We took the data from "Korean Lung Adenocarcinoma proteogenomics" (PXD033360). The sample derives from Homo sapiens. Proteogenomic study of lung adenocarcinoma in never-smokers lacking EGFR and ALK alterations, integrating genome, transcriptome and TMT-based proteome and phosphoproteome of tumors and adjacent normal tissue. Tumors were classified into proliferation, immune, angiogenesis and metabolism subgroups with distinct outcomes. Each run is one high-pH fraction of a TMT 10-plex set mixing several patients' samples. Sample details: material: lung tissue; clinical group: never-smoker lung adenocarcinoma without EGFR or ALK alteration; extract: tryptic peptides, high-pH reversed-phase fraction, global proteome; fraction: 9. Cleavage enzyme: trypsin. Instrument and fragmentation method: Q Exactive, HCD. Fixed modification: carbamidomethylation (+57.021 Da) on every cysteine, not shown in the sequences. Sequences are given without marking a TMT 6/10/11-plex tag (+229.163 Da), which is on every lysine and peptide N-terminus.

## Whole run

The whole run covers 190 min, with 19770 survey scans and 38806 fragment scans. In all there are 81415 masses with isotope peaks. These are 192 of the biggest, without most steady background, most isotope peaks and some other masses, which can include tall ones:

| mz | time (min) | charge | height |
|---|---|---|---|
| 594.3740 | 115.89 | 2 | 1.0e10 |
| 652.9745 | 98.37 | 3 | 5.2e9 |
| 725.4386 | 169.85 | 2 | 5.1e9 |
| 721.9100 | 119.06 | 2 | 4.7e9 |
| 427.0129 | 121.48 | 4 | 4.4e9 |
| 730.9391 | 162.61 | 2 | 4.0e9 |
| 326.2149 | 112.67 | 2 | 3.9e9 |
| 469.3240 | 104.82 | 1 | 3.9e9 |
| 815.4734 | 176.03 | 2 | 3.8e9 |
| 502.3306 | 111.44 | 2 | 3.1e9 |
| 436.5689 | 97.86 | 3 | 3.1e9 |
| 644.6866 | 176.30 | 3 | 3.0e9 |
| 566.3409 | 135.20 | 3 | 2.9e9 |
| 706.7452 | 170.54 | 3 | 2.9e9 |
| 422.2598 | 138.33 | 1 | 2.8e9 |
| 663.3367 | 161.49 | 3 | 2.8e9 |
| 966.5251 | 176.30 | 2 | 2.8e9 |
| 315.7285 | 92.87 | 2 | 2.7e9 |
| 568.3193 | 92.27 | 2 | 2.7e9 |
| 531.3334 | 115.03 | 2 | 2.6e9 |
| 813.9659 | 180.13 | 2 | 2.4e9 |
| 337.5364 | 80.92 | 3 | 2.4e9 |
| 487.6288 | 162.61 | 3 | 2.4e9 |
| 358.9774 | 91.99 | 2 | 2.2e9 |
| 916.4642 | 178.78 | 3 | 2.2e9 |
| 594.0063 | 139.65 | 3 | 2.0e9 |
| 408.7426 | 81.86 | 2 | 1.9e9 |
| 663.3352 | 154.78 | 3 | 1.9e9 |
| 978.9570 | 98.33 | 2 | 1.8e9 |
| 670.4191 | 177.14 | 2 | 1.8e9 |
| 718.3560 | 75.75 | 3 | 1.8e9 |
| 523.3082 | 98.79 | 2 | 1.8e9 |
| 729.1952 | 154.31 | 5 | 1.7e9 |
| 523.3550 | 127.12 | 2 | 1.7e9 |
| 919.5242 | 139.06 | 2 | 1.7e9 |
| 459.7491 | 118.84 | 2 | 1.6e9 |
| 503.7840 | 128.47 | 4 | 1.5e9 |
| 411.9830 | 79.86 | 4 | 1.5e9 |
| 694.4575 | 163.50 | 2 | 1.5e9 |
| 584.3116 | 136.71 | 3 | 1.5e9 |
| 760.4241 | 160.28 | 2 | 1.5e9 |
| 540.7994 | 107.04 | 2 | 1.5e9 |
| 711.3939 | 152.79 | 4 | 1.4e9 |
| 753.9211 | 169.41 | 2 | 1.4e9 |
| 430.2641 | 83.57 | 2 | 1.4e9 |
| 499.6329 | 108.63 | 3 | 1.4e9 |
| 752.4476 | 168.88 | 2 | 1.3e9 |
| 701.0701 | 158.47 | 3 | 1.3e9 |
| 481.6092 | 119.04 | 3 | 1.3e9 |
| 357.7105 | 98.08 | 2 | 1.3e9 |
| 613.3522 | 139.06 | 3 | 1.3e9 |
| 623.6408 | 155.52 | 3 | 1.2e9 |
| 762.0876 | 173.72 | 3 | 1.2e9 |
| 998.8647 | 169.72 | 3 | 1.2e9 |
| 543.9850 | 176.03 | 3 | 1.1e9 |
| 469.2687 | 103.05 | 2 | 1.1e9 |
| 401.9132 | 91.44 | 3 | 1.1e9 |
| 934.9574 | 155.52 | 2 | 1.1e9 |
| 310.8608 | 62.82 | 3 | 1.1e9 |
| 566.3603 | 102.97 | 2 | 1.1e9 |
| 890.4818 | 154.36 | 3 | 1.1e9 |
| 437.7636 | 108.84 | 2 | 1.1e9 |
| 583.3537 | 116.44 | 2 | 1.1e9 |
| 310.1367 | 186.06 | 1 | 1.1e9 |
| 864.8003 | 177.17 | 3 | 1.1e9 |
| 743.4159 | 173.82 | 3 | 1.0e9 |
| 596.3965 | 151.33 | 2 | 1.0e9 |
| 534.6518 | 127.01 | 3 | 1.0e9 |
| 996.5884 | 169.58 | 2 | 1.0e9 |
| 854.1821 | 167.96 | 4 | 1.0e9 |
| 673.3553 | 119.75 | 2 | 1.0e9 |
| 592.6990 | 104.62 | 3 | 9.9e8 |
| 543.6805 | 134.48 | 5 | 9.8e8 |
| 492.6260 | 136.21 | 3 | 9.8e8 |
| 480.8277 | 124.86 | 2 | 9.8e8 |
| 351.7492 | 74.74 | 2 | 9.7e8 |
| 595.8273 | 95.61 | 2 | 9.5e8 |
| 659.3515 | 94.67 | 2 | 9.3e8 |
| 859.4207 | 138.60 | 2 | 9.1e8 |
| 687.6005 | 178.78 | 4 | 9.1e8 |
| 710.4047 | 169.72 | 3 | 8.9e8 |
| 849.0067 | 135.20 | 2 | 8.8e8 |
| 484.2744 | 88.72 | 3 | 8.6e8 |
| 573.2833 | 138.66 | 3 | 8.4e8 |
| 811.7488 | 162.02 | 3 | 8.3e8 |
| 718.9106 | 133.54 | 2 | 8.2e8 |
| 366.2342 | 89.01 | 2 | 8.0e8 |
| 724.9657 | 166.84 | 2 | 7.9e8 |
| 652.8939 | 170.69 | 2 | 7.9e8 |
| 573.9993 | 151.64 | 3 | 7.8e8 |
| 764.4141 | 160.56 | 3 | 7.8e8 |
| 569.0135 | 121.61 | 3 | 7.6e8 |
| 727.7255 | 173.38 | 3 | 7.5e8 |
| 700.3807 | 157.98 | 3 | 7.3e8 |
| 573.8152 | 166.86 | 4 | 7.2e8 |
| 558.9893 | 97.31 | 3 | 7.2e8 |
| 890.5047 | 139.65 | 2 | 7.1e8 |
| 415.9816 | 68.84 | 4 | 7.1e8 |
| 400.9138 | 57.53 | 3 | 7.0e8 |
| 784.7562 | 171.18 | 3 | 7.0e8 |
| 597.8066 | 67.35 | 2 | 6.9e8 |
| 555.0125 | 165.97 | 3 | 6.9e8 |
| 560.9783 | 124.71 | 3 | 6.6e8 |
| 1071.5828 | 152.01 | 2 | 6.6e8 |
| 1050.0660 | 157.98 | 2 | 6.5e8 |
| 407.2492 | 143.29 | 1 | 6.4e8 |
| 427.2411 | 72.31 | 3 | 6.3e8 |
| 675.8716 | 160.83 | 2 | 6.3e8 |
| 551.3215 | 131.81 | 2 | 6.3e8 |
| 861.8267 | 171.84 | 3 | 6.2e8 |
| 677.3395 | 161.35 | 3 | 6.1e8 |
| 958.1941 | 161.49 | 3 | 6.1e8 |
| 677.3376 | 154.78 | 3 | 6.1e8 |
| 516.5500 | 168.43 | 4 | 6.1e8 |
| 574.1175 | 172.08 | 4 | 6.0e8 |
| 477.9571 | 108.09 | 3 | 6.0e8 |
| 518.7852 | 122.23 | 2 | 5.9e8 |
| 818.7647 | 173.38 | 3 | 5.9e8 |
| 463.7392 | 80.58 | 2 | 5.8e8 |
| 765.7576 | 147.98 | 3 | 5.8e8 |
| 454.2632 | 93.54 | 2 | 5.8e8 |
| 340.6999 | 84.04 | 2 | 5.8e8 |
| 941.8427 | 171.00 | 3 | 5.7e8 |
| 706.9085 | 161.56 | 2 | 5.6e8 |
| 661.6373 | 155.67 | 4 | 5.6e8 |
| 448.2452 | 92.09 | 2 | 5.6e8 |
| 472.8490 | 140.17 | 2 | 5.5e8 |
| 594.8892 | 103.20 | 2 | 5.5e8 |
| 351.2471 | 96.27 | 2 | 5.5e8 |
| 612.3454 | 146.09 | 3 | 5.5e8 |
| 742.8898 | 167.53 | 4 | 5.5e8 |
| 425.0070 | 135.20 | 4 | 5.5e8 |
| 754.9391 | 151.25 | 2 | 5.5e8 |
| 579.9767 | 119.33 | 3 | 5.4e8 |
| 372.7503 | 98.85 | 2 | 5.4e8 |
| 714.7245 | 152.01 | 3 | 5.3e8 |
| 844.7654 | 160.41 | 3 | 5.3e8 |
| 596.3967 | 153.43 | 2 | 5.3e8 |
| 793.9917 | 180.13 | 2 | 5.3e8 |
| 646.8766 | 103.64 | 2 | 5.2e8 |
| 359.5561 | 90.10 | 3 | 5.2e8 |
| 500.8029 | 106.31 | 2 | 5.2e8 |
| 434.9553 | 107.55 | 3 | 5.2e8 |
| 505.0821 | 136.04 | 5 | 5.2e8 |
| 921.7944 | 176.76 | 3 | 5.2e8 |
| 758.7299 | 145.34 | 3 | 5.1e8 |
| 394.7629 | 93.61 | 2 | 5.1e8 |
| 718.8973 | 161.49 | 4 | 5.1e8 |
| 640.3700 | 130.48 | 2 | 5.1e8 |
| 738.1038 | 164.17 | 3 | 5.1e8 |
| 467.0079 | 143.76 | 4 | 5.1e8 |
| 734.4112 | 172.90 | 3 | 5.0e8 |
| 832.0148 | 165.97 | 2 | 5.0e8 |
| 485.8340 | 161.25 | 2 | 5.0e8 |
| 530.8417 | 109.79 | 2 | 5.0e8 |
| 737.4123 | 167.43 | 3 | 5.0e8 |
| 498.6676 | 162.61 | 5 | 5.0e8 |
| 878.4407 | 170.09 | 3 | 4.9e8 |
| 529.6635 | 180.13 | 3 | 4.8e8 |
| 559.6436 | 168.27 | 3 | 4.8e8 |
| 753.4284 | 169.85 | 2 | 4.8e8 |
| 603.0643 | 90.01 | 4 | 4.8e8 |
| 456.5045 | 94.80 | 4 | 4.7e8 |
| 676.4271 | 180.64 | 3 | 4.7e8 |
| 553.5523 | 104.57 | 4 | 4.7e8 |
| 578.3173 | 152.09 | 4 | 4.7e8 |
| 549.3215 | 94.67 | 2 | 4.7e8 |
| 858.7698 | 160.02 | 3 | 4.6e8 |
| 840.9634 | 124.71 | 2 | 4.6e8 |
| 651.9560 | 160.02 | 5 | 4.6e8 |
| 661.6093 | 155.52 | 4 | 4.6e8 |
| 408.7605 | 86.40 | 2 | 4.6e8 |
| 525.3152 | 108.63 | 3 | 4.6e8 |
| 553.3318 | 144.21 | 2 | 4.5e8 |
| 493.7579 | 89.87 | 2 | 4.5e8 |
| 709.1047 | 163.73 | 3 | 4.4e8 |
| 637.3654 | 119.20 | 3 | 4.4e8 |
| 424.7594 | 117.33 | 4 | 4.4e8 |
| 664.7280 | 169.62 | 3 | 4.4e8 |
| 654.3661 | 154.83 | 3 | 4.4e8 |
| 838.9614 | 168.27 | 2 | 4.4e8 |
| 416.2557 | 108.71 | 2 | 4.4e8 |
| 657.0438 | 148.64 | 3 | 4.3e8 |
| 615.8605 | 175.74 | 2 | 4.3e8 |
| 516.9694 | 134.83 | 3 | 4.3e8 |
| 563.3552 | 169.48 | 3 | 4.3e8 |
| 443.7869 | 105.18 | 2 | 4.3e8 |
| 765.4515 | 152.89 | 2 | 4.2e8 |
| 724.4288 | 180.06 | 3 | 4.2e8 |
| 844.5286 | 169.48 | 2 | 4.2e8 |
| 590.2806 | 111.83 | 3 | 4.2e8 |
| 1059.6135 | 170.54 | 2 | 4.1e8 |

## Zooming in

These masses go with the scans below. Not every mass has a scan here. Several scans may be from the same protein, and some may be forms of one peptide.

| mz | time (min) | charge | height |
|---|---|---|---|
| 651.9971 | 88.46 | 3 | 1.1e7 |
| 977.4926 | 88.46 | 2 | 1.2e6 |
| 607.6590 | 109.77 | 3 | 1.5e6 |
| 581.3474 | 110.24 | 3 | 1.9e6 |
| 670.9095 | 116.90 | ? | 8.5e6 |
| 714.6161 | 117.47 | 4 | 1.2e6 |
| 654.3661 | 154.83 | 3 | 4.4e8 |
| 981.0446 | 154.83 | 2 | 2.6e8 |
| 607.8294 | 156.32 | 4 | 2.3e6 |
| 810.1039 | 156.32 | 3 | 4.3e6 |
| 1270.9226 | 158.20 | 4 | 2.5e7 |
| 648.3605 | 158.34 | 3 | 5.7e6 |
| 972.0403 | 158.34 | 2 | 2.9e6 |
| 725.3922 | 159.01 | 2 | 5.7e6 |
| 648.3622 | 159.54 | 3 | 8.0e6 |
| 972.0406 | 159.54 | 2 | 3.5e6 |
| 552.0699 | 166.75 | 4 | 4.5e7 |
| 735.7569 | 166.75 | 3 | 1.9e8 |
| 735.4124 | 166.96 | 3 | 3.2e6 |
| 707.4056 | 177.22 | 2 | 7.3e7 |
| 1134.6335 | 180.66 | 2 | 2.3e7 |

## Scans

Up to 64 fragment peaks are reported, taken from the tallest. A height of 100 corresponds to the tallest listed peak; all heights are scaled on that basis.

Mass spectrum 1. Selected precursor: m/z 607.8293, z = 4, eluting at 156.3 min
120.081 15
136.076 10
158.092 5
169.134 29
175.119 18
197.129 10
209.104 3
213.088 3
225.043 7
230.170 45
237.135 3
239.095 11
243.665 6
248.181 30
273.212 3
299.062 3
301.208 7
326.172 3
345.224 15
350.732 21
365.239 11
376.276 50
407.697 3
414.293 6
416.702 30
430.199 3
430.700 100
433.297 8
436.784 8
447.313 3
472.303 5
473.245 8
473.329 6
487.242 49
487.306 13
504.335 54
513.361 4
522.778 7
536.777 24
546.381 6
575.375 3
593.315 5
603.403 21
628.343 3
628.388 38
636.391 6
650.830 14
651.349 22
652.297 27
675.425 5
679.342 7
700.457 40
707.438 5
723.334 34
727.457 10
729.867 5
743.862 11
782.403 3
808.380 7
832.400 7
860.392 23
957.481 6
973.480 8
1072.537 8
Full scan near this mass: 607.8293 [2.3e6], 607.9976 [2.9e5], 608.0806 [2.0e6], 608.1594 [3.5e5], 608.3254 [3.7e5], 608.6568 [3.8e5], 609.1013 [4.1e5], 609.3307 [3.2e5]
Peak annotations:
m/z 376.276: y1
m/z 504.335: y2
m/z 603.403: y3
m/z 700.457: y4
m/z 350.732: y4^2
m/z 652.297: b3
m/z 723.334: b4
m/z 860.392: b5
m/z 430.700: b5^2
m/z 973.480: b6
m/z 487.242: b6^2
m/z 1072.537: b7
m/z 536.777: b7^2
m/z 593.315: b8^2
m/z 650.830: b9^2
m/z 679.342: b10^2
m/z 743.862: b11^2
m/z 808.380: b12^2
m/z 487.306: y2-NH3
m/z 832.400: a5
m/z 169.134: internal PV-CO
m/z 197.129: internal PV
m/z 209.104: internal AH
m/z 120.081: immonium F
m/z 230.170: intact tag
Proposed sequence: FCDAHLVLDGEEIPVQK
Posterior probability: 0.99
Competing matches: nothing close
From: Gigaxonin (GAN, Q9H2C0)

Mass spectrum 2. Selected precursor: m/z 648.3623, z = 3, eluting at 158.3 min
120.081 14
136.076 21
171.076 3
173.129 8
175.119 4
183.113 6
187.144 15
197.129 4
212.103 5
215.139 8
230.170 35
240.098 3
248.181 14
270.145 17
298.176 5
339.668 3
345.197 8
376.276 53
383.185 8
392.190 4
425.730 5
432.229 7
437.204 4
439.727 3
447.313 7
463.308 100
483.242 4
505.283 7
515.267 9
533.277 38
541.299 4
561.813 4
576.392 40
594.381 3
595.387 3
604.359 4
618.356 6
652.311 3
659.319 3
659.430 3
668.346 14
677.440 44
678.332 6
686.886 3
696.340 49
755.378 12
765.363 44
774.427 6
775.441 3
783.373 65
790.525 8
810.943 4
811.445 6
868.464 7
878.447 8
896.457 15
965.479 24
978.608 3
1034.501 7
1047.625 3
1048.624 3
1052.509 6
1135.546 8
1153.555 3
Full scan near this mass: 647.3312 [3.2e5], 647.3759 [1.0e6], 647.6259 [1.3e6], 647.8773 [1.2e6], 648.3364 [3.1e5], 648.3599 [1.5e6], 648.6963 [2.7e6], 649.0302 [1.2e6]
Peak annotations: nothing assigned
Proposed sequence: not identified

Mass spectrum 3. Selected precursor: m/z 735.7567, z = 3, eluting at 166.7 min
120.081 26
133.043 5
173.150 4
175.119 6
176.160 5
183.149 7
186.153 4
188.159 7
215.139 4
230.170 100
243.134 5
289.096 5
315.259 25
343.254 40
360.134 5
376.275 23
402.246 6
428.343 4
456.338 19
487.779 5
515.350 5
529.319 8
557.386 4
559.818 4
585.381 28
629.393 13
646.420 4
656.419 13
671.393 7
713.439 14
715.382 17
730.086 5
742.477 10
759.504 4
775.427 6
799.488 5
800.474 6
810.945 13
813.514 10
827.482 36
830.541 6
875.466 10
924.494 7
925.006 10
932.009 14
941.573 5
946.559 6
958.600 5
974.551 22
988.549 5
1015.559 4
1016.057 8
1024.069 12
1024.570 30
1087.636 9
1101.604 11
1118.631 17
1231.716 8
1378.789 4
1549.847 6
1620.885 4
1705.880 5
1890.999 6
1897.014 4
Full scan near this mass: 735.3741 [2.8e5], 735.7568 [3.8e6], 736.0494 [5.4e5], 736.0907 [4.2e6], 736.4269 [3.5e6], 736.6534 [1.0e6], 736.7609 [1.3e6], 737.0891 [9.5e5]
Peak annotations:
m/z 376.275: y1
m/z 646.420: y3
m/z 759.504: y4
m/z 830.541: y5
m/z 958.600: y6
m/z 1118.631: y7
m/z 559.818: y7^2
m/z 1231.716: y8
m/z 1378.789: y9
m/z 1549.847: y11
m/z 775.427: y11^2
m/z 1620.885: y12
m/z 810.945: y12^2
m/z 875.466: y13^2
m/z 932.009: y14^2
m/z 343.254: b1
m/z 456.338: b2
m/z 585.381: b3
m/z 656.419: b4
m/z 713.439: b5
m/z 827.482: b6
m/z 974.551: b7
m/z 1087.636: b8
m/z 515.350: y2-NH3
m/z 629.393: y3-NH3
m/z 742.477: y4-NH3
m/z 813.514: y5-NH3
m/z 941.573: y6-NH3
m/z 1101.604: y7-NH3
m/z 315.259: a1
m/z 428.343: a2
m/z 557.386: a3
m/z 799.488: a6
m/z 946.559: a7
m/z 730.086: precursor-NH3^3
m/z 215.139: internal LE-CO
m/z 243.134: internal LE
m/z 289.096: internal CQ
m/z 360.134: internal CQA
m/z 120.081: immonium F
m/z 133.043: immonium C(cam)
m/z 230.170: intact tag
Proposed sequence: LLEAGNFICQALNRK
Posterior probability: 0.99
Competing matches: nothing close
From: Hydroxymethylglutaryl-CoA lyase, mitochondrial (HMGCL, P35914)

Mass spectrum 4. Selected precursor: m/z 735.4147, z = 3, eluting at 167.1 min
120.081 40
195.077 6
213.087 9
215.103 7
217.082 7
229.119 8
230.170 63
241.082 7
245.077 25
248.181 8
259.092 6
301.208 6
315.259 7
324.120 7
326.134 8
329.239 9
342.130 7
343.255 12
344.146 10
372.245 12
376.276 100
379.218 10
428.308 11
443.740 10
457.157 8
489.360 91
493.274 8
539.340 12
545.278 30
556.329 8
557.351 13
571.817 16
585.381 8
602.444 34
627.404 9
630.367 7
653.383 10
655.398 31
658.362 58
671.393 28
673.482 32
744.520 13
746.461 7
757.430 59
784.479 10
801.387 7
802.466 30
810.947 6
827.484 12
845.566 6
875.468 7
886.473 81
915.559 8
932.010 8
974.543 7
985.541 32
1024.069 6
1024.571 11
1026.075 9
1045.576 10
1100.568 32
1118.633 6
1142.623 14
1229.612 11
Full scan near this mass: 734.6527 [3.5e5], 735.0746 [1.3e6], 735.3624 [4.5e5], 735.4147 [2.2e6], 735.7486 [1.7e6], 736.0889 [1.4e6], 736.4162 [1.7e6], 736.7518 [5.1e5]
Peak annotations:
m/z 376.276: y1
m/z 489.360: y2
m/z 746.461: y4
m/z 1045.576: y7
m/z 1142.623: y8
m/z 571.817: y8^2
m/z 301.208: b1
m/z 372.245: b2
m/z 556.329: b4
m/z 655.398: b5
m/z 802.466: b6
m/z 915.559: b7
m/z 627.404: a5
m/z 120.081: immonium F
m/z 230.170: intact tag
Proposed sequence: AAPSVFIFPPSDEQLK
Posterior probability: 0.99
Competing matches: nothing close
From: Immunoglobulin kappa light chain (P0DOX7) (or a close relative)
Further peaks fit a co-eluting peptide: EGEIVEVDEETAAILK (3+, m/z 735.08): b3 545.278, y3 602.444, b4 658.362, y4 673.482, y5 744.520, b5 757.430, y6 845.566, b6 886.473, b7 985.541, b8 1100.568, b9 1229.612

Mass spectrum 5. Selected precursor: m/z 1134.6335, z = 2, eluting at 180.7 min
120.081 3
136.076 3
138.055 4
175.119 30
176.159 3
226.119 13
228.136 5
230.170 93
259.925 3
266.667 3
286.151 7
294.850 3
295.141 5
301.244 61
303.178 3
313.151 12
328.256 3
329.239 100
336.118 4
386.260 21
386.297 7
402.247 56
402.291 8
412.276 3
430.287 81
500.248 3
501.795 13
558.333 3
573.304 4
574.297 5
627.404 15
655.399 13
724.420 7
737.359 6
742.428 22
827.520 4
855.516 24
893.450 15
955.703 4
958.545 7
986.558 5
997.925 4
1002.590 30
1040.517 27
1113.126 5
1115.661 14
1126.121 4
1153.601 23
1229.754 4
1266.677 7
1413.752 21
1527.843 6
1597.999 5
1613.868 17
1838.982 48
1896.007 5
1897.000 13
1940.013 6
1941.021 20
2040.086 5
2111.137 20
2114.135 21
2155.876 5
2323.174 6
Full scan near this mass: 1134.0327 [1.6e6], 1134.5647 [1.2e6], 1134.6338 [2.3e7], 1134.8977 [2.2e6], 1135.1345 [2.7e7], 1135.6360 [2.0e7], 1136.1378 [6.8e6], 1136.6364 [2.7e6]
Peak annotations:
m/z 175.119: y1
m/z 303.178: y2
m/z 402.247: y3
m/z 574.297: y5
m/z 737.359: y6
m/z 893.450: y8
m/z 1040.517: y9
m/z 1153.601: y10
m/z 1266.677: y11
m/z 1413.752: y12
m/z 1613.868: y14
m/z 1838.982: y16
m/z 1940.013: y17
m/z 329.239: b1
m/z 430.287: b2
m/z 655.399: b4
m/z 742.428: b5
m/z 855.516: b6
m/z 1002.590: b7
m/z 1115.661: b8
m/z 286.151: y2-NH3
m/z 500.248: y4-NH3
m/z 412.276: b2-H2O
m/z 724.420: b5-H2O
m/z 301.244: a1
m/z 402.291: a2
m/z 627.404: a4
m/z 827.520: a6
m/z 1126.121: precursor-NH3^2
m/z 226.119: internal PQ
m/z 228.136: internal VQ
m/z 295.141: internal PQS-H2O
m/z 313.151: internal PQS
m/z 336.118: internal YGD
m/z 573.304: internal PQSLF
m/z 120.081: immonium F
m/z 136.076: immonium Y
m/z 230.170: intact tag
Proposed sequence: VTPQSLFILFGVYGDVQR
Posterior probability: 0.99
Competing matches: nothing close
From: Polypyrimidine tract-binding protein 1 (PTBP1, P26599)

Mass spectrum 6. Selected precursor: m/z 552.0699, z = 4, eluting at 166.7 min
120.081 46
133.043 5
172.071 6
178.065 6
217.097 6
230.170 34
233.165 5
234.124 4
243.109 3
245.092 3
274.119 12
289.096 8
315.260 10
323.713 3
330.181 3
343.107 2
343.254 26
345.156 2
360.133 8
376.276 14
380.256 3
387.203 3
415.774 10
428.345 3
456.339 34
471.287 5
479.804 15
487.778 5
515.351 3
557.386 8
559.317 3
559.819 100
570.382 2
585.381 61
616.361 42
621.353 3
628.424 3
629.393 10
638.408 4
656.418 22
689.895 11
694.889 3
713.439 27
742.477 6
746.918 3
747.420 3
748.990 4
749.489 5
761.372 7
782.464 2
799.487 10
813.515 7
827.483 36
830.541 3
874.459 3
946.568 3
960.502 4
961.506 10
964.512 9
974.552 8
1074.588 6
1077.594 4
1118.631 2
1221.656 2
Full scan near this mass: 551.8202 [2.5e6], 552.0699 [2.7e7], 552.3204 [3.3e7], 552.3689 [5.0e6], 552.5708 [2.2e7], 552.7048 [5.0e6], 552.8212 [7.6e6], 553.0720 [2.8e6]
The same neutral mass as scan 3, in a different charge state and at about the same time. The peaks in common include scan 3's b4, b5, b6, b7, y1, y5, y7 and y7^2.
Peak annotations:
m/z 376.276: y1
m/z 323.713: y3^2
m/z 380.256: y4^2
m/z 830.541: y5
m/z 415.774: y5^2
m/z 479.804: y6^2
m/z 1118.631: y7
m/z 559.819: y7^2
m/z 616.361: y8^2
m/z 689.895: y9^2
m/z 746.918: y10^2
m/z 343.254: b1
m/z 456.339: b2
m/z 585.381: b3
m/z 656.418: b4
m/z 713.439: b5
m/z 827.483: b6
m/z 974.552: b7
m/z 515.351: y2-NH3
m/z 629.393: y3-NH3
m/z 742.477: y4-NH3
m/z 813.515: y5-NH3
m/z 471.287: y6-NH3^2
m/z 638.408: b4-H2O
m/z 315.260: a1
m/z 428.345: a2
m/z 557.386: a3
m/z 628.424: a4
m/z 799.487: a6
m/z 172.071: internal GN
m/z 243.109: internal AGN
m/z 289.096: internal CQ
m/z 360.133: internal CQA
m/z 120.081: immonium F
m/z 133.043: immonium C(cam)
m/z 230.170: intact tag
m/z 747.420: y10^2 iso1
Proposed sequence: LLEAGNFICQALNRK
Posterior probability: 0.99
Competing matches: nothing close
From: Hydroxymethylglutaryl-CoA lyase, mitochondrial (HMGCL, P35914)

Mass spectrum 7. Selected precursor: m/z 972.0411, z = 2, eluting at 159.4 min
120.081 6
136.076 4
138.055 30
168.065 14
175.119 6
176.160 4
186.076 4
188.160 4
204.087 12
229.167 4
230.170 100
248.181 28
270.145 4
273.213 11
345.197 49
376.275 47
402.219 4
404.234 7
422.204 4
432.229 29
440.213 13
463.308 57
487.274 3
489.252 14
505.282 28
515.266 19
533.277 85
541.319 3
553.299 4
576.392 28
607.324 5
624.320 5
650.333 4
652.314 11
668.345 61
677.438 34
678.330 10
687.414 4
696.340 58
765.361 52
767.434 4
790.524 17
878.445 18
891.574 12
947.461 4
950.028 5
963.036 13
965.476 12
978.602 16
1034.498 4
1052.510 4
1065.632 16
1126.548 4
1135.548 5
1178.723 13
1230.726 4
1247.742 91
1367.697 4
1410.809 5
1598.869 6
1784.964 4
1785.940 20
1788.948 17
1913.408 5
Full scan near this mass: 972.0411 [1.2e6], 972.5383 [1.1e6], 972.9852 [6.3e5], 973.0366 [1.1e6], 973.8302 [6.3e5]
Peak annotations:
m/z 376.275: y1
m/z 463.308: y2
m/z 576.392: y3
m/z 677.438: y4
m/z 790.524: y5
m/z 891.574: y6
m/z 978.602: y7
m/z 1065.632: y8
m/z 1178.723: y9
m/z 1247.742: y10
m/z 1410.809: y11
m/z 345.197: b1
m/z 432.229: b2
m/z 533.277: b3
m/z 696.340: b4
m/z 765.361: b5
m/z 878.445: b6
m/z 965.476: b7
m/z 1052.510: b8
m/z 1367.697: b11
m/z 515.266: b3-H2O
m/z 678.330: b4-H2O
m/z 947.461: b7-H2O
m/z 1034.498: b8-H2O
m/z 1135.548: b9-H2O
m/z 404.234: a2
m/z 505.282: a3
m/z 668.345: a4
m/z 963.036: precursor-H2O^2
m/z 270.145: internal S(-h2o)LS
m/z 136.076: immonium Y
m/z 230.170: intact tag
Proposed sequence: DSTYS(-h2o)LSSTLTLSK
Posterior probability: 0.90
Competing matches: nothing close
From: Immunoglobulin kappa light chain (P0DOX7) (or a close relative)

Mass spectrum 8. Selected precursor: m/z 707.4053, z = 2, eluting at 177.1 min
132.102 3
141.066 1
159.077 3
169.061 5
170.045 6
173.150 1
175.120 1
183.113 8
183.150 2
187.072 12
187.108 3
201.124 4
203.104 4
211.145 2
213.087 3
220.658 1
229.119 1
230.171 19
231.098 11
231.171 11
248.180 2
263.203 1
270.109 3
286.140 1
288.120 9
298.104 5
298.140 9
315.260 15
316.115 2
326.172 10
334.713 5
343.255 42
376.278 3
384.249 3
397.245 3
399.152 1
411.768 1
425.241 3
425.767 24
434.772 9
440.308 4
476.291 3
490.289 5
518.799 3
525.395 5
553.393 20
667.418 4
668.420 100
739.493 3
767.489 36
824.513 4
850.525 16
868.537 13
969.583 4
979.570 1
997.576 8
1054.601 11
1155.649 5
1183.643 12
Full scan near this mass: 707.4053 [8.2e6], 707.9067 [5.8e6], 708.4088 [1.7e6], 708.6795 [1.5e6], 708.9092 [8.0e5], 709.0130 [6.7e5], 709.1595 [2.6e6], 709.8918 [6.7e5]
Peak annotations:
m/z 132.102: y1
m/z 231.171: y2
m/z 343.255: b1
m/z 440.308: b2
m/z 553.393: b3
m/z 668.420: b4
m/z 767.489: b5
m/z 868.537: b6
m/z 997.576: b7
m/z 1054.601: b8
m/z 1183.643: b9
m/z 850.525: b6-H2O
m/z 979.570: b7-H2O
m/z 315.260: a1
m/z 525.395: a3
m/z 739.493: a5
m/z 969.583: a7
m/z 1155.649: a9
m/z 159.077: internal EG-CO
m/z 169.061: internal EG-H2O
m/z 183.113: internal VT-H2O
m/z 183.150: internal PI-CO
m/z 187.072: internal EG
m/z 201.124: internal VT
m/z 203.104: internal TE-CO
m/z 211.145: internal PI
m/z 213.087: internal TE-H2O
m/z 229.119: internal ID
m/z 231.098: internal TE
m/z 270.109: internal TEG-H2O
m/z 286.140: internal GEV
m/z 288.120: internal TEG
m/z 298.104: internal EGE-H2O
m/z 316.115: internal EGE
m/z 326.172: internal PID
m/z 425.241: internal PIDV
m/z 230.171: intact tag
Proposed sequence: LPIDVTEGEVI
Posterior probability: 0.99
Competing matches: nothing close
From: Polypyrimidine tract-binding protein 1 (PTBP1, P26599)

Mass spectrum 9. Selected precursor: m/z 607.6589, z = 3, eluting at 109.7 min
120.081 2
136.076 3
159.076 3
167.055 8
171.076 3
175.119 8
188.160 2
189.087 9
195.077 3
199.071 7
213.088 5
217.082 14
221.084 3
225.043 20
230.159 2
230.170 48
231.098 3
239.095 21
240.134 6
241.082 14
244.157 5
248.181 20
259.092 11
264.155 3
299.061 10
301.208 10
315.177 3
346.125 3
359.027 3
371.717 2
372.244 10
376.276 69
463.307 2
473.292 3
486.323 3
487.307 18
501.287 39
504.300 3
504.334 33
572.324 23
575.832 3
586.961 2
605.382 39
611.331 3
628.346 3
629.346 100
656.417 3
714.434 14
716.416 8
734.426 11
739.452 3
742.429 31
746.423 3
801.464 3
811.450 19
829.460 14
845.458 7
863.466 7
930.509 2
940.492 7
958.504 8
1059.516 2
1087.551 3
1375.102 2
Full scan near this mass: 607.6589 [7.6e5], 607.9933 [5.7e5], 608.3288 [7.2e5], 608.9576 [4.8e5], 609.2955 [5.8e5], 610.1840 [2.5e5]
Peak annotations:
m/z 376.276: y1
m/z 504.334: y2
m/z 605.382: y3
m/z 734.426: y4
m/z 863.466: y5
m/z 301.208: b1
m/z 372.244: b2
m/z 501.287: b3
m/z 572.324: b4
m/z 629.346: b5
m/z 742.429: b6
m/z 829.460: b7
m/z 958.504: b8
m/z 1087.551: b9
m/z 486.323: y2-H2O
m/z 487.307: y2-NH3
m/z 244.157: y2-NH3^2
m/z 716.416: y4-H2O
m/z 845.458: y5-H2O
m/z 611.331: b5-H2O
m/z 811.450: b7-H2O
m/z 940.492: b8-H2O
m/z 473.292: a3
m/z 714.434: a6
m/z 801.464: a7
m/z 930.509: a8
m/z 189.087: internal SE-CO
m/z 199.071: internal SE-H2O
m/z 213.088: internal ET-H2O
m/z 217.082: internal SE
m/z 231.098: internal ET
m/z 241.082: internal EE-H2O
m/z 259.092: internal EE
m/z 346.125: internal SEE
m/z 230.170: intact tag
Proposed sequence: AAEAGLSEEETQK
Posterior probability: 0.99
Competing matches: nothing close
From: Homeodomain-only protein (HOPX, Q9BPY8)

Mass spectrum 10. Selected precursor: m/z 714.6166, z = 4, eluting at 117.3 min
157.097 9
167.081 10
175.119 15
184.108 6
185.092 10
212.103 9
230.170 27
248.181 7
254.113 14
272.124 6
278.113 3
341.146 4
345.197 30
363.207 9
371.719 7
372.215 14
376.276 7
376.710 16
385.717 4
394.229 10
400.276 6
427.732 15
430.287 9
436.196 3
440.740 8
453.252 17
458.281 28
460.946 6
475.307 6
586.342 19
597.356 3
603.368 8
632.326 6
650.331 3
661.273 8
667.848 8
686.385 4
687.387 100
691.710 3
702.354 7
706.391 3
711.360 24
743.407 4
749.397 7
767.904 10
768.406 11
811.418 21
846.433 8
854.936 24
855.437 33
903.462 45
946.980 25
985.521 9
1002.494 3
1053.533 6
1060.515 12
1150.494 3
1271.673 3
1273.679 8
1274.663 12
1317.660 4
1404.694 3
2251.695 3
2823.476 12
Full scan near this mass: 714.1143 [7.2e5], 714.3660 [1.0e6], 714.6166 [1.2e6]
Peak annotations:
m/z 175.119: y1
m/z 436.196: y3
m/z 650.331: y5
m/z 749.397: y6
m/z 453.252: y7^2
m/z 632.326: y11^2
m/z 667.848: y12^2
m/z 711.360: y13^2
m/z 767.904: y14^2
m/z 345.197: b1
m/z 458.281: b2
m/z 586.342: b3
m/z 1060.515: y9-NH3
m/z 1317.660: y12-NH3
m/z 1404.694: y13-NH3
m/z 702.354: y13-H2O^2
m/z 430.287: a2
m/z 254.113: internal SPS-H2O
m/z 272.124: internal SPS
m/z 230.170: intact tag
m/z 768.406: y14^2 iso1
Proposed sequence: DIQMTQSPSTLSASVGDRVTITCR with an M+3 precursor
Posterior probability: 0.90
Competing matches: DIQMTQ(deam)SPSTLSASVGDRVTITCR with an M+2 precursor (0.05)
From: Immunoglobulin kappa light chain (P0DOX7) (or a close relative)

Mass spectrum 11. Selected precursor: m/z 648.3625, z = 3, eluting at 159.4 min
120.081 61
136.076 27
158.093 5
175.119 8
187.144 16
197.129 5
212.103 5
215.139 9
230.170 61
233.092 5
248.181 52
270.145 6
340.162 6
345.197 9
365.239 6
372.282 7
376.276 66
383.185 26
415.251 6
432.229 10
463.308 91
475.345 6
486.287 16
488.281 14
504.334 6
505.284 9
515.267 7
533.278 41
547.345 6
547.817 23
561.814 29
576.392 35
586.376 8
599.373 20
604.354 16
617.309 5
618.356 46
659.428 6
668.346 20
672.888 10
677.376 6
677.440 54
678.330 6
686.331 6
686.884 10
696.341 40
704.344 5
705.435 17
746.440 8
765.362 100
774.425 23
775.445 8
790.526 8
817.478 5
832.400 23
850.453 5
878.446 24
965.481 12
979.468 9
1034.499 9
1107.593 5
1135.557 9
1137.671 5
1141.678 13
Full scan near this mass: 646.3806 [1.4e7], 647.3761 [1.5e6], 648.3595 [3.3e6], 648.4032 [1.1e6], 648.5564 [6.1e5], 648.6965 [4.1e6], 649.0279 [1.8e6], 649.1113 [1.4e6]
Same neutral mass as scan 7, at another charge and at about the same time. Shared peaks include scan 7's b5, b6, b7, y1, y2, y3, y4 and y5.
Peak annotations:
m/z 376.276: y1
m/z 463.308: y2
m/z 576.392: y3
m/z 677.440: y4
m/z 790.526: y5
m/z 345.197: b1
m/z 432.229: b2
m/z 533.278: b3
m/z 696.341: b4
m/z 765.362: b5
m/z 878.446: b6
m/z 965.481: b7
m/z 659.428: y4-H2O
m/z 515.267: b3-H2O
m/z 678.330: b4-H2O
m/z 1034.499: b8-H2O
m/z 1135.557: b9-H2O
m/z 505.284: a3
m/z 668.346: a4
m/z 850.453: a6
m/z 187.144: internal TL-CO
m/z 197.129: internal TL-H2O
m/z 215.139: internal TL
m/z 233.092: internal YS(-h2o)
m/z 270.145: internal S(-h2o)LS
m/z 136.076: immonium Y
m/z 230.170: intact tag
Proposed sequence: DSTYS(-h2o)LSSTLTLSK
Posterior probability: 0.90
Competing matches: nothing close
From: Immunoglobulin kappa light chain (P0DOX7) (or a close relative)

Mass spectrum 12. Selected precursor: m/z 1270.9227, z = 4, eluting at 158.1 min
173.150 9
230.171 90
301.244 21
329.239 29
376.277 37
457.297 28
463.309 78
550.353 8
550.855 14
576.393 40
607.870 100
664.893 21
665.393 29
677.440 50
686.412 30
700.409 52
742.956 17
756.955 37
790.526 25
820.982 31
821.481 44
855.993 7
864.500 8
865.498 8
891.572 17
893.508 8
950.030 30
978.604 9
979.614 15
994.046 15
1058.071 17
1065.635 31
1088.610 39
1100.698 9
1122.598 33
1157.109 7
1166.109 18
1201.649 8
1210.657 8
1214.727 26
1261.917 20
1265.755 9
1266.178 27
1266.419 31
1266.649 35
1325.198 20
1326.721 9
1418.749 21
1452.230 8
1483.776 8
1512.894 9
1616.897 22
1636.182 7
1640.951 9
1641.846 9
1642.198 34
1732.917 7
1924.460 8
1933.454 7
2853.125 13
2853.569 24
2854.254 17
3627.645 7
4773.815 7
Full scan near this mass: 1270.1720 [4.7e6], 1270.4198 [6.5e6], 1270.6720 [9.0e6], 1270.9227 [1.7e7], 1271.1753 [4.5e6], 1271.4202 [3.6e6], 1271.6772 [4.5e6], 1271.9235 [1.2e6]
Peak annotations:
m/z 376.277: y1
m/z 463.309: y2
m/z 576.393: y3
m/z 677.440: y4
m/z 790.526: y5
m/z 891.572: y6
m/z 978.604: y7
m/z 1065.635: y8
m/z 1265.755: y10
m/z 1616.897: y13
m/z 1088.610: y16^2
m/z 1325.198: y20^2
m/z 329.239: b1
m/z 457.297: b2
m/z 550.353: b5^2
m/z 1214.727: b6
m/z 607.870: b6^2
m/z 664.893: b7^2
m/z 700.409: b8^2
m/z 1512.894: b9
m/z 756.955: b9^2
m/z 1640.951: b10
m/z 820.982: b10^2
m/z 864.500: b11^2
m/z 950.030: b13^2
m/z 1058.071: b15^2
m/z 1122.598: b16^2
m/z 1166.109: b17^2
m/z 1266.178: b19^2
m/z 1452.230: b22^2
m/z 1201.649: y18-NH3^2
m/z 1924.460: y32-NH3^2
m/z 855.993: b11-NH3^2
m/z 1157.109: b17-H2O^2
m/z 301.244: a1
m/z 230.171: intact tag
m/z 550.855: b5^2 iso1
m/z 665.393: b7^2 iso1
m/z 821.481: b10^2 iso1
m/z 979.614: y7 iso1
Proposed sequence: VQWKVDNALQSGNSQ(deam)ESVTEQDSKDSTYSLSSTLTLSK with an M+2 precursor
Posterior probability: 0.45
Competing matches: VQWKVDNALQSGN(deam)SQESVTEQDSKDSTYSLSSTLTLSK with an M+2 precursor (0.40)
From: Immunoglobulin kappa light chain (P0DOX7) (or a close relative)

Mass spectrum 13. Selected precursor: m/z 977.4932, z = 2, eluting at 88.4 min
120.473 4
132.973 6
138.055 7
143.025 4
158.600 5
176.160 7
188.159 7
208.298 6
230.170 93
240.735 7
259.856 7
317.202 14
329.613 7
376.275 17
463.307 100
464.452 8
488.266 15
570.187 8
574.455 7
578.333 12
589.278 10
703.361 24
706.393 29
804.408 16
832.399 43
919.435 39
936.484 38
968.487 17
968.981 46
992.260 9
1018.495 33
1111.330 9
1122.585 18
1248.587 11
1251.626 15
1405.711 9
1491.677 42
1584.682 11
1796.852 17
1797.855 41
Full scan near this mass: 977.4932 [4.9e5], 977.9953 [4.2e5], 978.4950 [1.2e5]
Peak annotations:
m/z 376.275: y1
m/z 463.307: y2
m/z 578.333: y3
m/z 706.393: y4
m/z 936.484: y6
m/z 1122.585: y8
m/z 1251.626: y9
m/z 317.202: b1
m/z 488.266: b3
m/z 703.361: b5
m/z 832.399: b6
m/z 919.435: b7
m/z 1018.495: b8
m/z 1248.587: b10
m/z 1491.677: b12
m/z 804.408: a6
m/z 968.487: precursor-H2O^2
m/z 968.981: precursor-NH3^2
m/z 230.170: intact tag
Proposed sequence: SGNSQESVTEQDSK
Posterior probability: 0.99
Competing matches: nothing close
From: Immunoglobulin kappa light chain (P0DOX7) (or a close relative)

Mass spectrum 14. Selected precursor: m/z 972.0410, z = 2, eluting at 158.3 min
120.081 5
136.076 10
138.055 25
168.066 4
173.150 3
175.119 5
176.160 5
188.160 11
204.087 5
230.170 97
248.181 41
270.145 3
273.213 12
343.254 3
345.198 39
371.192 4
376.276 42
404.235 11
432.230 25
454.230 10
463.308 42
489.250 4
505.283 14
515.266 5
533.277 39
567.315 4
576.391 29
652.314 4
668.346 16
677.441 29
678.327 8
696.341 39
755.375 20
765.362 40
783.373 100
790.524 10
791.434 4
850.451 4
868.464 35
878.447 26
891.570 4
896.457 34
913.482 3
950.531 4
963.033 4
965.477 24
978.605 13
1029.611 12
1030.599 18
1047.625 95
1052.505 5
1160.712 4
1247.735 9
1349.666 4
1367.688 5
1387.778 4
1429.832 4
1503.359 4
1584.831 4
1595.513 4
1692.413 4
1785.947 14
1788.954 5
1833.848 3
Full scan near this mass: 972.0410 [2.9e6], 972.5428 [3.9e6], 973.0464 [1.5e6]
Same precursor as scan 7. A modification may sit on another residue here, which would move the fragments between the two sites. Shared peaks include scan 7's y1, y2, y3, y4, y5, y6, y7 and y10.
Peak annotations:
m/z 376.276: y1
m/z 463.308: y2
m/z 576.391: y3
m/z 677.441: y4
m/z 790.524: y5
m/z 891.570: y6
m/z 978.605: y7
m/z 1047.625: y8
m/z 1160.712: y9
m/z 1247.735: y10
m/z 345.198: b1
m/z 432.230: b2
m/z 533.277: b3
m/z 696.341: b4
m/z 783.373: b5
m/z 896.457: b6
m/z 965.477: b7
m/z 1052.505: b8
m/z 1367.688: b11
m/z 1029.611: y8-H2O
m/z 1030.599: y8-NH3
m/z 791.434: y13-NH3^2
m/z 515.266: b3-H2O
m/z 678.327: b4-H2O
m/z 765.362: b5-H2O
m/z 878.447: b6-H2O
m/z 404.235: a2
m/z 505.283: a3
m/z 668.346: a4
m/z 755.375: a5
m/z 868.464: a6
m/z 963.033: precursor-H2O^2
m/z 270.145: internal SLS(-h2o)
m/z 371.192: internal LS(-h2o)ST
m/z 136.076: immonium Y
m/z 230.170: intact tag
Proposed sequence: DSTYSLS(-h2o)STLTLSK
Posterior probability: 0.90
Competing matches: nothing close
From: Immunoglobulin kappa light chain (P0DOX7) (or a close relative)

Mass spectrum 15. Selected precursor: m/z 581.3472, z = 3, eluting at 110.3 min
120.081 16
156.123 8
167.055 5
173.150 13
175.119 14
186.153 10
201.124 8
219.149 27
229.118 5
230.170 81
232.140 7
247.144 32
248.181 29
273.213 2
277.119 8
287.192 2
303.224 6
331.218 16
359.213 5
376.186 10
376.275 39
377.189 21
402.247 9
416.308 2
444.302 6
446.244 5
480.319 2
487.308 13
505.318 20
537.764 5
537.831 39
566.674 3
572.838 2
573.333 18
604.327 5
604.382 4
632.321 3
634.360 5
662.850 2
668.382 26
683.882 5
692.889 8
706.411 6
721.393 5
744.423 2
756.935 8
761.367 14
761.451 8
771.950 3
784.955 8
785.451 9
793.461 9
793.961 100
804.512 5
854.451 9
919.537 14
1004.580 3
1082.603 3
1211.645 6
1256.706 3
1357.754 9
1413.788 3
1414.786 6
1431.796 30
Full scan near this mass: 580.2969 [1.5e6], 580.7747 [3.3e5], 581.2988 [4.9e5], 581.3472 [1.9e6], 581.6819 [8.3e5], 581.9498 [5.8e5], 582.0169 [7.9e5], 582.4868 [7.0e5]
Peak annotations:
m/z 376.275: y1
m/z 505.318: y2
m/z 668.382: y3
m/z 854.451: y5
m/z 706.411: y8^2
m/z 331.218: b1
m/z 444.302: b2
m/z 480.319: b5^2
m/z 537.831: b6^2
m/z 683.882: b8^2
m/z 487.308: y2-H2O
m/z 303.224: a1
m/z 416.308: a2
m/z 230.170: intact tag
Proposed sequence: TLSKADYEK
Posterior probability: 0.99
Competing matches: nothing close
From: Immunoglobulin kappa light chain (P0DOX7) (or a close relative)

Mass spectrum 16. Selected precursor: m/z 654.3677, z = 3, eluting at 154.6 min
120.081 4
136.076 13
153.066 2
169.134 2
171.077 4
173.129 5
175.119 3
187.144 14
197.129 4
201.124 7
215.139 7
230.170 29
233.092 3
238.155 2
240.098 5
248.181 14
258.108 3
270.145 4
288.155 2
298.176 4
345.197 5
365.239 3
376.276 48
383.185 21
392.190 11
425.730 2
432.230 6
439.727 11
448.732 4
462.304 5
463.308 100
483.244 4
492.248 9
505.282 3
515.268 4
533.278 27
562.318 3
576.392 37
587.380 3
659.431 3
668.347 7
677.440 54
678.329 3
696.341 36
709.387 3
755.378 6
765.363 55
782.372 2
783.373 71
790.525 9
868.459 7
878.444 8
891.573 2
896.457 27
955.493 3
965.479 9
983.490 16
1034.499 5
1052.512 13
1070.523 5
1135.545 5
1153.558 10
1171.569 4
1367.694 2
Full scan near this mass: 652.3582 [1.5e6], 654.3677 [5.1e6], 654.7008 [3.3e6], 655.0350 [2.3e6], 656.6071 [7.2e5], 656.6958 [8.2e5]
Against scan 7, the neutral mass is about 18.01 Da heavier. The peaks in common include that scan's b3, b4, y1, y2, y3, y4, y5 and y6. Shifted by that mass: scan 7's b5 to 783.373, b6 to 896.457, b7 to 983.490, b8 to 1070.523.
Peak annotations:
m/z 376.276: y1
m/z 463.308: y2
m/z 576.392: y3
m/z 677.440: y4
m/z 790.525: y5
m/z 891.573: y6
m/z 345.197: b1
m/z 432.230: b2
m/z 533.278: b3
m/z 696.341: b4
m/z 783.373: b5
m/z 896.457: b6
m/z 983.490: b7
m/z 1070.523: b8
m/z 1171.569: b9
m/z 659.431: y4-H2O
m/z 515.268: b3-H2O
m/z 678.329: b4-H2O
m/z 765.363: b5-H2O
m/z 878.444: b6-H2O
m/z 965.479: b7-H2O
m/z 1052.512: b8-H2O
m/z 1153.558: b9-H2O
m/z 1367.694: b11-H2O
m/z 505.282: a3
m/z 668.347: a4
m/z 755.378: a5
m/z 868.459: a6
m/z 955.493: a7
m/z 173.129: internal SL-CO
m/z 187.144: internal TL-CO
m/z 197.129: internal TL-H2O
m/z 201.124: internal SL
m/z 215.139: internal TL
m/z 270.145: internal SLS-H2O
m/z 288.155: internal SLS
m/z 136.076: immonium Y
m/z 230.170: intact tag
Proposed sequence: DSTYSLSSTLTLSK
Posterior probability: 0.99
Competing matches: nothing close
From: Immunoglobulin kappa light chain (P0DOX7) (or a close relative)

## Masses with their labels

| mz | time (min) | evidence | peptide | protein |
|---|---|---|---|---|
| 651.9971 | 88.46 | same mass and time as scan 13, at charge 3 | SGNSQESVTEQDSK | Immunoglobulin kappa light chain (P0DOX7) (or a close relative) |
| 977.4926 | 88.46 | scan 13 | SGNSQESVTEQDSK | Immunoglobulin kappa light chain (P0DOX7) (or a close relative) |
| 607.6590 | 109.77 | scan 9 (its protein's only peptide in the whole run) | AAEAGLSEEETQK | HOPX (rests on one peptide) |
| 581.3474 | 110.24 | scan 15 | TLSKADYEK | Immunoglobulin kappa light chain (P0DOX7) (or a close relative) |
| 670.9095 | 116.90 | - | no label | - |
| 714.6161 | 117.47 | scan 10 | DIQMTQSPSTLSASVGDRVTITCR with an M+3 precursor | Immunoglobulin kappa light chain (P0DOX7) (or a close relative) |
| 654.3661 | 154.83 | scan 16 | DSTYSLSSTLTLSK | Immunoglobulin kappa light chain (P0DOX7) (or a close relative) |
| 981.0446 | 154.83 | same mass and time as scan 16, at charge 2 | DSTYSLSSTLTLSK | Immunoglobulin kappa light chain (P0DOX7) (or a close relative) |
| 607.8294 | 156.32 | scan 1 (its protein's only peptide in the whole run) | FCDAHLVLDGEEIPVQK | GAN (rests on one peptide) |
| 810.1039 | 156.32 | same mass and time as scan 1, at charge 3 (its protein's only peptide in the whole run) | FCDAHLVLDGEEIPVQK | GAN (rests on one peptide) |
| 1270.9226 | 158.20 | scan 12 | VQWKVDNALQSGNSQ(deam)ESVTEQDSKDSTYSLSSTLTLSK with an M+2 precursor (uncertain) | Immunoglobulin kappa light chain (P0DOX7) (or a close relative) |
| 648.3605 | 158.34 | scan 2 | no label | - |
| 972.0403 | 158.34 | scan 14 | DSTYSLS(-h2o)STLTLSK | Immunoglobulin kappa light chain (P0DOX7) (or a close relative) |
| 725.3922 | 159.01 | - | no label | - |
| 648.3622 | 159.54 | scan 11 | DSTYS(-h2o)LSSTLTLSK | Immunoglobulin kappa light chain (P0DOX7) (or a close relative) |
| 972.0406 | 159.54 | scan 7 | DSTYS(-h2o)LSSTLTLSK | Immunoglobulin kappa light chain (P0DOX7) (or a close relative) |
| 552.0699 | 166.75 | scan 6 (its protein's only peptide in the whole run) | LLEAGNFICQALNRK | HMGCL (rests on one peptide) |
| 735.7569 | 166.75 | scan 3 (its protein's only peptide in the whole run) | LLEAGNFICQALNRK | HMGCL (rests on one peptide) |
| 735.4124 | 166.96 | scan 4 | AAPSVFIFPPSDEQLK | Immunoglobulin kappa light chain (P0DOX7) (or a close relative) |
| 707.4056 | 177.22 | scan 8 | LPIDVTEGEVI | PTBP1 |
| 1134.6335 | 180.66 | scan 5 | VTPQSLFILFGVYGDVQR | PTBP1 |

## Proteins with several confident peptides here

- Scans 4, 7, 10, 11, 12, 13, 14, 15 and 16: 6 peptides of Immunoglobulin kappa light chain (P0DOX7). These scans cover residues 1-24, 111-126 and 146-188 of its 214 residues. Each could also come from a close relative.
- Scans 5 and 8: 2 peptides of Polypyrimidine tract-binding protein 1 (PTBP1, P26599). These scans cover residues 66-76 and 375-392 of its 557 residues.